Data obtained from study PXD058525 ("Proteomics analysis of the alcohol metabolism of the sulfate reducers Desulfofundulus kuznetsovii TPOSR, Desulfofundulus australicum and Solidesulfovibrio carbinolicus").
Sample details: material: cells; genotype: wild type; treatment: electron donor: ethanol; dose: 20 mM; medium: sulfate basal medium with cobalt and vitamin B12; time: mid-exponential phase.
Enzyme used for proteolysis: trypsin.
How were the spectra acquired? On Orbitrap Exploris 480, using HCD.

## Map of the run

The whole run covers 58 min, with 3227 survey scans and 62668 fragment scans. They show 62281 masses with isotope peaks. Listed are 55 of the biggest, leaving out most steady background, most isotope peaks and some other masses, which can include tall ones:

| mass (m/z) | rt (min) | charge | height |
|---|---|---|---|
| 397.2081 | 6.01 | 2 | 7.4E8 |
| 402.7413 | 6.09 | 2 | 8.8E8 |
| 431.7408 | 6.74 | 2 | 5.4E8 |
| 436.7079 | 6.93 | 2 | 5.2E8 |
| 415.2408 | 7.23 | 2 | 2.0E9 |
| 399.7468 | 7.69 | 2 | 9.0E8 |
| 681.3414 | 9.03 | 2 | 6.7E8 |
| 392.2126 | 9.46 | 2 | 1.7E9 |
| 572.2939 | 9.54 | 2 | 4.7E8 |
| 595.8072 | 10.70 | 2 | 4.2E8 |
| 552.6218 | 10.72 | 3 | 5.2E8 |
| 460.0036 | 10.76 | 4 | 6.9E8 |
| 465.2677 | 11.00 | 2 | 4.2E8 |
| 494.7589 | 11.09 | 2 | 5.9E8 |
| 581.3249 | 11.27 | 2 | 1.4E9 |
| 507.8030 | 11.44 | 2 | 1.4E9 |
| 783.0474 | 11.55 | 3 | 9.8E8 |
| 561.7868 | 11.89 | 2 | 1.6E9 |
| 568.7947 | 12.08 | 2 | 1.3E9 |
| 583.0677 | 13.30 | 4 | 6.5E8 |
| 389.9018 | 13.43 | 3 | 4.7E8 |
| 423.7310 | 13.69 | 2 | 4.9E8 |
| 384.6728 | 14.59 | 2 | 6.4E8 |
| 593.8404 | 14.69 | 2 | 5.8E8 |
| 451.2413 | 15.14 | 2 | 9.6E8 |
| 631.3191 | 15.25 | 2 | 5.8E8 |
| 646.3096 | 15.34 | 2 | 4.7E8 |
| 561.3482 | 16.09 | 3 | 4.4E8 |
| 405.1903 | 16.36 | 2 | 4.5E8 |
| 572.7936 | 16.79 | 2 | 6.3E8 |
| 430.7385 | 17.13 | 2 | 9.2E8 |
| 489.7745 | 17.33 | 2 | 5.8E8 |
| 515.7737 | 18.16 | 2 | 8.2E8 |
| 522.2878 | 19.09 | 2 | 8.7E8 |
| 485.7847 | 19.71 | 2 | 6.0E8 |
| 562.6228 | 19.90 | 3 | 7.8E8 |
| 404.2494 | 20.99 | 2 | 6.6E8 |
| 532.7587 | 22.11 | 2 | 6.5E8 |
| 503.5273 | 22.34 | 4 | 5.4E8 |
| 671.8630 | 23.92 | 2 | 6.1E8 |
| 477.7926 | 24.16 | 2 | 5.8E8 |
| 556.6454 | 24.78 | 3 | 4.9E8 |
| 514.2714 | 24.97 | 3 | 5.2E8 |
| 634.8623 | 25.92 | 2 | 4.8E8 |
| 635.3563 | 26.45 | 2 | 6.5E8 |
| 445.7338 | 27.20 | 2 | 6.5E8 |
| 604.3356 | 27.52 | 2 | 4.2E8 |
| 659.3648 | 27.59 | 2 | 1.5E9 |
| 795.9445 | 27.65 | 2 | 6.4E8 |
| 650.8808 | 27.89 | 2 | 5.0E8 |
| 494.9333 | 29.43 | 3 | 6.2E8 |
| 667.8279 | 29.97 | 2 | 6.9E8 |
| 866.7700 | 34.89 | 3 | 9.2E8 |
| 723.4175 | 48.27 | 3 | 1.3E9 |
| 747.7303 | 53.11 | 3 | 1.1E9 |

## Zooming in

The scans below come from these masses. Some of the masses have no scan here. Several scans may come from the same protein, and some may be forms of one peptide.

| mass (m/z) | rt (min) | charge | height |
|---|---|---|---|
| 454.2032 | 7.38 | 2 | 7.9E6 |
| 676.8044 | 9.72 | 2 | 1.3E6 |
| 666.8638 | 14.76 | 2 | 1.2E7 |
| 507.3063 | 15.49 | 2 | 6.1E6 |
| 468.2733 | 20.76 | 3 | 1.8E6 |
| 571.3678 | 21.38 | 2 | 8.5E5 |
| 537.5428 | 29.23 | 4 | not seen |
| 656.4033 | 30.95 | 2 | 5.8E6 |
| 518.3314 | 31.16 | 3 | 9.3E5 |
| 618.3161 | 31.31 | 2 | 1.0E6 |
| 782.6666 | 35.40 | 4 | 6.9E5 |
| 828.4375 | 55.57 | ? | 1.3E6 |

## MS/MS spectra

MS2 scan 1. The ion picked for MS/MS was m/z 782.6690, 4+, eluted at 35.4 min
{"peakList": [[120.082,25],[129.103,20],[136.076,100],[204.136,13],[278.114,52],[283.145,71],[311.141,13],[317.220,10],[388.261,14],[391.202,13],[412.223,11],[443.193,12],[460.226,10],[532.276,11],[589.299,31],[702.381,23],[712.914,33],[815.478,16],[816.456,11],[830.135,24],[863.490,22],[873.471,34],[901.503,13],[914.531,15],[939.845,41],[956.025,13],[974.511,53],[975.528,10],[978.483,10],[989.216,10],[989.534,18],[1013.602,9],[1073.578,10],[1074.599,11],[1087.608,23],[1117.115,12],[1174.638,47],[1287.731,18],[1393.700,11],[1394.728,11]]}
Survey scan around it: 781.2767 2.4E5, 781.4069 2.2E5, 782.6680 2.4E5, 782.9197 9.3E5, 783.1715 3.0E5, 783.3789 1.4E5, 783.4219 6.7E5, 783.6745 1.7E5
ID: YFDDVAALSHVSLDVAPGEKVVIIGPSGSGK
ID confidence: 90%
Assigned peaks:
imm. F: 120.082
y1-H2O: 129.103
imm. Y: 136.076
y2: 204.136
a2: 283.145
b2: 311.141
int. PGEK: 412.223
y6: 532.276
y7: 589.299
y8: 702.381
y15++: 712.914
y26+++: 830.135
y28+++: 901.503
y10: 914.531
y29+++: 939.845
y11: 1013.602
y23++: 1117.115
Probable second peptide in the scan: YNLSLTGDDVVALGK, 2+, precursor 782.92. Ions: b2 278.114, y3 317.220, y4 388.261, b3 391.202, y8 816.456, y9 873.471, y11 1087.608, y12 1174.638, y13 1287.731

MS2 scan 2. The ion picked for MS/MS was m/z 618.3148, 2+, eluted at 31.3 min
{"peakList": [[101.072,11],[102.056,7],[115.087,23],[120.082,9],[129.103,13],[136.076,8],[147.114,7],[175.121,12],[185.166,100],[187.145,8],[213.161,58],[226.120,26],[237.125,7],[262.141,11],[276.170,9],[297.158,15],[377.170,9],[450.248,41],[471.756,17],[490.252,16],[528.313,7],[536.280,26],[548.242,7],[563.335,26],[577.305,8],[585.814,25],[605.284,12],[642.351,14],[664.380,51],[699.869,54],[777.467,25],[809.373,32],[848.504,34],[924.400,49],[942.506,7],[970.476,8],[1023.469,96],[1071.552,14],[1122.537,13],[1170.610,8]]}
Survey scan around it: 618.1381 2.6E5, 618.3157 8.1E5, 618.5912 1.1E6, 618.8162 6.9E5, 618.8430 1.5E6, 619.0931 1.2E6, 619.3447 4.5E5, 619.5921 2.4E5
ID: IVVDGFDLDDK
ID confidence: 99%
Assigned peaks:
imm. F: 120.082
y1-H2O: 129.103
y1: 147.114
a2: 185.166
b2: 213.161
y2: 262.141
y3: 377.170
y4: 490.252
y5: 605.284
y7: 809.373
y8: 924.400
y9: 1023.469
y10: 1122.537
Probable second peptide in the scan: RKELQTADEVLDPQALTIGFAR, 4+, precursor 618.59. Ions: y1 175.121, y4 450.248, y5 563.335, y6 664.380, y7 777.467, y8 848.504, b8 942.506, b9 1071.552

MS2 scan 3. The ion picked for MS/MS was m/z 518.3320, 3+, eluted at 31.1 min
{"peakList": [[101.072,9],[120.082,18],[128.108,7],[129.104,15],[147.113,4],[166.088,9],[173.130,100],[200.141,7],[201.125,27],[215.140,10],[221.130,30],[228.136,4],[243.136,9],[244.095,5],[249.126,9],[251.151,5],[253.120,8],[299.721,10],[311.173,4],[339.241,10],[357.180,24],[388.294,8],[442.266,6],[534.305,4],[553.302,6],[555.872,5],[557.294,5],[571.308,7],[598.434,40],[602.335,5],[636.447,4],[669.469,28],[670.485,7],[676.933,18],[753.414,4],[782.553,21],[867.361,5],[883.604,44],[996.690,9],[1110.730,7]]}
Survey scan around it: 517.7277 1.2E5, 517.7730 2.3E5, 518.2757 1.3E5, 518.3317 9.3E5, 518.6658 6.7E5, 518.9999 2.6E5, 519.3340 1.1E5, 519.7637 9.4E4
ID: TVLENITLAPIKLK
ID confidence: 99%
Assigned peaks:
y1-H2O: 129.104
y1: 147.113
a2: 173.130
int. NI-CO: 200.141
b2: 201.125
int. IT: 215.140
int. NI: 228.136
int. LE: 243.136
int. EN: 244.095
y5++: 299.721
int. PIK: 339.241
int. LEN: 357.180
y3: 388.294
int. NITL: 442.266
y10++: 555.872
b5: 557.294
y5: 598.434
y6: 669.469
y12++: 676.933
b7-H2O: 753.414
y7: 782.553
y8: 883.604
y9: 996.690
y10: 1110.730

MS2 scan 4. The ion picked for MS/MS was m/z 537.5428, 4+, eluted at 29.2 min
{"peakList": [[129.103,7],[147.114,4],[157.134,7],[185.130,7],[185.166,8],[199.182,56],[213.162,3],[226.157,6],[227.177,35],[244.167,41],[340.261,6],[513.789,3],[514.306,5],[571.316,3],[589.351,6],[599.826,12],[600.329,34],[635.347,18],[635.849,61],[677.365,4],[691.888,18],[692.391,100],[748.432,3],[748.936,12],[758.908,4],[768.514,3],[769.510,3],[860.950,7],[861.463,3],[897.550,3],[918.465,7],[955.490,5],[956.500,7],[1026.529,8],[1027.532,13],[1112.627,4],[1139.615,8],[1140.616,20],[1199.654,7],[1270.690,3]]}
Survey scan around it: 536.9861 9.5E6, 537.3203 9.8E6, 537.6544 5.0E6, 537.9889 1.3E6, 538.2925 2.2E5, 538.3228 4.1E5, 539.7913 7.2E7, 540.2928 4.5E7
ID: IVVDGFDLDDKSVDINKVR
ID confidence: 60%
Assigned peaks:
a2: 185.166
b2: 213.162
y11-H2O++: 635.849
y12-H2O++: 692.391
y13++: 758.908
y15++: 860.950
y16++: 918.465
y11-H2O: 1270.690

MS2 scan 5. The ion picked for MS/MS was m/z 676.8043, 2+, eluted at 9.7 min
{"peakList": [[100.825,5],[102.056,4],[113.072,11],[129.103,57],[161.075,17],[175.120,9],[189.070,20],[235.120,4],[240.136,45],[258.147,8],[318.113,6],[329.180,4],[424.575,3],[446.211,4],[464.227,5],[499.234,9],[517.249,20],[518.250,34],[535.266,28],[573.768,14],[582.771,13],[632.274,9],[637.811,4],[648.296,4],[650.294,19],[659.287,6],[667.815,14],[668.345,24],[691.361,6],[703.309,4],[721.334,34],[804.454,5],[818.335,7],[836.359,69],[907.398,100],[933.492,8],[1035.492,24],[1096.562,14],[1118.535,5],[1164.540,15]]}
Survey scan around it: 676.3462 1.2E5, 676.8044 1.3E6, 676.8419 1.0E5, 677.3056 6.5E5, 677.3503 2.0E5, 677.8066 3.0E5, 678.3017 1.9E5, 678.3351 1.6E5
ID: GMEKADADAMASR
ID confidence: 99%
Assigned peaks:
imm. E: 102.056
a2: 161.075
y1: 175.120
b2: 189.070
int. EK-H2O: 240.136
int. EK: 258.147
b3: 318.113
b4: 446.211
y4: 464.227
b5-H2O: 499.234
b5: 517.249
y10++: 518.250
y5: 535.266
y11-H2O++: 573.768
y11++: 582.771
b6: 632.274
y12++: 648.296
y6: 650.294
b7: 703.309
y7: 721.334
b8: 818.335
y8: 836.359
y9: 907.398
y10: 1035.492
y11: 1164.540

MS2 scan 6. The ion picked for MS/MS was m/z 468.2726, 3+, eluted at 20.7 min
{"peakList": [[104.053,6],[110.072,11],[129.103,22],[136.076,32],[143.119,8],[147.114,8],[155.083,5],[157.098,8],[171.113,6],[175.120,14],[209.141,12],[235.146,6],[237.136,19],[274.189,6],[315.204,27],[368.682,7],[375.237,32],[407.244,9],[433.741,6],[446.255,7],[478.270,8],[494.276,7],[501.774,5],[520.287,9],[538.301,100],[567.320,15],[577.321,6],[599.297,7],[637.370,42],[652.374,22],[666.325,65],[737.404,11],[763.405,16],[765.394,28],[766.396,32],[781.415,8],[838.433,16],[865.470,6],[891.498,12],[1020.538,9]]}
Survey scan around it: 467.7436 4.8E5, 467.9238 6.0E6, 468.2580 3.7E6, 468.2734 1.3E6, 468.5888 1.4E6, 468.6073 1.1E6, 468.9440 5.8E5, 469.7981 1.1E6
ID: VGILEKADVYPAK
ID confidence: 99%
Assigned peaks:
a2: 129.103
imm. Y: 136.076
y1: 147.114
b2: 157.098
y3: 315.204
y8++: 446.255
y4: 478.270
y9-H2O++: 501.774
y10++: 567.320
y12++: 652.374
y7: 763.405
y8: 891.498
y9: 1020.538
Probable second peptide in the scan: HVGLSGDVVYTVR, 3+, precursor 467.92. Ions: y1 175.120, b2 237.136, y2 274.189, y3 375.237, b4 407.244, b5 494.276, y4 538.301, y5 637.370, b7 666.325, b8 765.394

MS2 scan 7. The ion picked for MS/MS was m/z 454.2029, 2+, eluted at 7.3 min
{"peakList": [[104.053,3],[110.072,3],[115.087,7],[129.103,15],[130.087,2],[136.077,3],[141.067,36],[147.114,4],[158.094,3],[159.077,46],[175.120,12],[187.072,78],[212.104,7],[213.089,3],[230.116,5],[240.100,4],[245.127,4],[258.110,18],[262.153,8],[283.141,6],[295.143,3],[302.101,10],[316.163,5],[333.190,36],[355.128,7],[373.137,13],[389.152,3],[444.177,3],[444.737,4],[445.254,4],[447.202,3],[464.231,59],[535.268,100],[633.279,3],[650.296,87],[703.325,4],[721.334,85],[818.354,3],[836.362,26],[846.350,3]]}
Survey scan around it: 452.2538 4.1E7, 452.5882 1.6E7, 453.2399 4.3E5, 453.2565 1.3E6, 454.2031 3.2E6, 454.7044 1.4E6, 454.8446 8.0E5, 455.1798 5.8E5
Relative to scan 5, the neutral mass is about 445.20 Da lighter. Recurring here: scan 5's y1, y4, y5, y6, y7 and y8. Shifted by that mass: scan 5's b6 to 187.072 (b2 here), b7 to 258.110 (b3 here), b8 to 373.137 (b4 here).
ID: ADADAMASR
ID confidence: 99%
Assigned peaks:
imm. M: 104.053
y1-NH3: 158.094
a2: 159.077
y1: 175.120
b2: 187.072
a3: 230.116
b3-H2O: 240.100
y2-NH3: 245.127
b3: 258.110
y2: 262.153
int. DAD: 302.101
y3-NH3: 316.163
y3: 333.190
b4-H2O: 355.128
b4: 373.137
int. ADAM: 389.152
b5: 444.177
y4-NH3: 447.202
y4: 464.231
y5: 535.268
y6: 650.296
y7-H2O: 703.325
y7: 721.334
y8-H2O: 818.354
y8: 836.362

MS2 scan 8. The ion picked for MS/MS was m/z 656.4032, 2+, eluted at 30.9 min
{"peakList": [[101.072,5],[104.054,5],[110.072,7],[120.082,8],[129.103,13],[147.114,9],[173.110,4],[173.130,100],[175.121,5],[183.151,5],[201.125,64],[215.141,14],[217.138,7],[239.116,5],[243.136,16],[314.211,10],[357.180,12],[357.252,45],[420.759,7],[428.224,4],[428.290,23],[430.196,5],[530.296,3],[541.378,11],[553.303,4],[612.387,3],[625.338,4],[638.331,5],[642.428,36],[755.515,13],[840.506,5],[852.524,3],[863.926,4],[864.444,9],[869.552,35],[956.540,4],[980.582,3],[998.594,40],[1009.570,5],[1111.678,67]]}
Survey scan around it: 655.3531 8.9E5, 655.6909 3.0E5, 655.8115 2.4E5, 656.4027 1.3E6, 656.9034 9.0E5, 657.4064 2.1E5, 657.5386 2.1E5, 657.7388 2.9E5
Compared with scan 3, the neutral mass is about 241.18 Da lighter. Shared peaks include that scan's b2 and y1. Moved by the same mass: that scan's y5 to 357.252 (y3 here), y6 to 428.290 (y4 here), y7 to 541.378 (y5 here), y8 to 642.428 (y6 here), y9 to 755.515 (y7 here).
ID: TVLENITLAPIK
ID confidence: 99%
Assigned peaks:
y1-H2O: 129.103
y1: 147.114
a2: 173.130
b2: 201.125
int. IT: 215.141
int. LE: 243.136
b3: 314.211
int. LEN: 357.180
y3: 357.252
y4: 428.290
y5: 541.378
y6: 642.428
y7: 755.515
y8-NH3: 852.524
y8: 869.552
y9-H2O: 980.582
y9: 998.594
y10: 1111.678

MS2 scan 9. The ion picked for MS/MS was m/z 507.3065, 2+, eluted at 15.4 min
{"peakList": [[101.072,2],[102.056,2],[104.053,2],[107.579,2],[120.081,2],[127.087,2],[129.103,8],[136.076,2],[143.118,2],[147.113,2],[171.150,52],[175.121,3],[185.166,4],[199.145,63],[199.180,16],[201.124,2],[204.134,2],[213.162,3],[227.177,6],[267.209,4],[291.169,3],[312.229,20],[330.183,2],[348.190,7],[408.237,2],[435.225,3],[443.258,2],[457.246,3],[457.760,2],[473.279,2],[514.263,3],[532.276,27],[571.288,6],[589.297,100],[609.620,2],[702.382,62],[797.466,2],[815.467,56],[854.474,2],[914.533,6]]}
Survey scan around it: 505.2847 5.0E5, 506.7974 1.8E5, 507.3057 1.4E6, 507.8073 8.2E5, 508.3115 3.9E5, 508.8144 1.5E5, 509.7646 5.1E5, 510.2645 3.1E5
Relative to scan 1, the neutral mass is about 2114.05 Da lighter. The peaks in common include scan 1's y2, y6, y7, y8 and y10.
ID: VVIIGPSGSGK
ID confidence: 99%
Assigned peaks:
y1-H2O: 129.103
y1: 147.113
a2: 171.150
int. VI-CO: 185.166
b2: 199.145
int. II-CO: 199.180
y2: 204.134
int. VI: 213.162
int. II: 227.177
y3: 291.169
b3: 312.229
y4-H2O: 330.183
y4: 348.190
y9++: 408.237
y5: 435.225
y6-H2O: 514.263
y6: 532.276
y7-H2O: 571.288
y7: 589.297
y8: 702.382
y9: 815.467
y10: 914.533

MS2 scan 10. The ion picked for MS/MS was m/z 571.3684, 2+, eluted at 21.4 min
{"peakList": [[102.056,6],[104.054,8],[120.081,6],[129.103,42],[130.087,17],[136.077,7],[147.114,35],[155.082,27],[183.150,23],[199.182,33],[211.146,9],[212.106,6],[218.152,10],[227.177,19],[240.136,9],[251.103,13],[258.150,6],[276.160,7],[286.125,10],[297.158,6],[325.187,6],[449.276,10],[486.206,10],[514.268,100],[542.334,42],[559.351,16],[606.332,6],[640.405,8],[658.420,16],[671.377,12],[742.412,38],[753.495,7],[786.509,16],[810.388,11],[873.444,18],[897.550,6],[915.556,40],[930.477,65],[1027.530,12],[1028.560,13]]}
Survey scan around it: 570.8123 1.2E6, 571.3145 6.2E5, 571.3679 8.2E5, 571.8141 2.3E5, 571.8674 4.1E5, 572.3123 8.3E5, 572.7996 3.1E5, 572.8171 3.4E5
ID: LLEKVGILEK
ID confidence: 99%
Assigned peaks:
imm. E: 102.056
y1-H2O: 129.103
y1-NH3: 130.087
y1: 147.114
a2: 199.182
b2: 227.177
y2-H2O: 258.150
y2: 276.160
y8-H2O++: 449.276
y5: 559.351
b6: 640.405
y6: 658.420
b7: 753.495
y7: 786.509
y8-H2O: 897.550
y8: 915.556
Probable second peptide in the scan: LPGMAEPNLAK, 2+, precursor 570.81. Ions: b2 211.146, y2 218.152, y5 542.334, y6 671.377, y7 742.412, b8 810.388, y9 930.477, y10 1027.530

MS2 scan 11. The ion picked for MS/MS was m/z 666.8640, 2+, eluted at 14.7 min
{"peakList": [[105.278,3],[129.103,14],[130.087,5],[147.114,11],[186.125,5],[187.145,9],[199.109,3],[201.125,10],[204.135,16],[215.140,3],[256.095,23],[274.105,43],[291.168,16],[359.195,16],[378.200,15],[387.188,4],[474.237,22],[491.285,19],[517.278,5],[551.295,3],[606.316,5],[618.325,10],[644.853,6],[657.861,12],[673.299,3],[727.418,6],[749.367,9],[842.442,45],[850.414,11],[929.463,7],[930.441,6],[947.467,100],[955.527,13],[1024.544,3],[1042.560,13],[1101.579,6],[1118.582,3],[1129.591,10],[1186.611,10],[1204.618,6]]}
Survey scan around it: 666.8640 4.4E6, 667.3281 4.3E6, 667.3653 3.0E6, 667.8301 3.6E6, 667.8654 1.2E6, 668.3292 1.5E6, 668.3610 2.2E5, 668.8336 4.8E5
ID: TINRLEDISSGK
ID confidence: 99%
Assigned peaks:
y1-H2O: 129.103
y1-NH3: 130.087
y1: 147.114
y2-H2O: 186.125
a2: 187.145
int. IS: 201.125
y2: 204.135
b2: 215.140
y3: 291.168
y4: 378.200
y5: 491.285
y6: 606.316
p-H2O++: 657.861
b6: 727.418
b7: 842.442
b8: 955.527
b9-H2O: 1024.544
b9: 1042.560
y10: 1118.582
b10: 1129.591
b11: 1186.611
Probable second peptide in the scan: ASDIPTMTGNAQK, 2+, precursor 667.33. Ions: b3 274.105, b4 387.188, y5 517.278, y6 618.325, y7 749.367, y8 850.414, y9 947.467

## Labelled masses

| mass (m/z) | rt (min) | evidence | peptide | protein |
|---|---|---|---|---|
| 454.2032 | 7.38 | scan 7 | ADADAMASR | glnQ |
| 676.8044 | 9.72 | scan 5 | GMEKADADAMASR | glnQ |
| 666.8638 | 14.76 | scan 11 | TINRLEDISSGK | glnQ |
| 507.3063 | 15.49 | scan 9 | VVIIGPSGSGK | glnQ |
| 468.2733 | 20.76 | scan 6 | VGILEKADVYPAK | glnQ |
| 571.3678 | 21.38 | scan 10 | LLEKVGILEK | glnQ |
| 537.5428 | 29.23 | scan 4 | IVVDGFDLDDKSVDINKVR (uncertain) | glnQ, if the peptide is right |
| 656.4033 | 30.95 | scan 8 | TVLENITLAPIK | glnQ |
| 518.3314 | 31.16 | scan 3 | TVLENITLAPIKLK | glnQ |
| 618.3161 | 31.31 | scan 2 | IVVDGFDLDDK | glnQ |
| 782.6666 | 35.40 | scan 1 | YFDDVAALSHVSLDVAPGEKVVIIGPSGSGK | glnQ |
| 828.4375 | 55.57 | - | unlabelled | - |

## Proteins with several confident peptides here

- Scans 1, 2, 3, 5, 6, 7, 8, 9, 10 and 11: 10 peptides of Glutamine ABC transporter ATP-binding protein (glnQ, A0A4P6HZS7, Solidesulfovibrio carbinolicus). These scans cover residues 16-46, 52-74 and 99-142 of its 246 residues. Scan 4 may belong here too.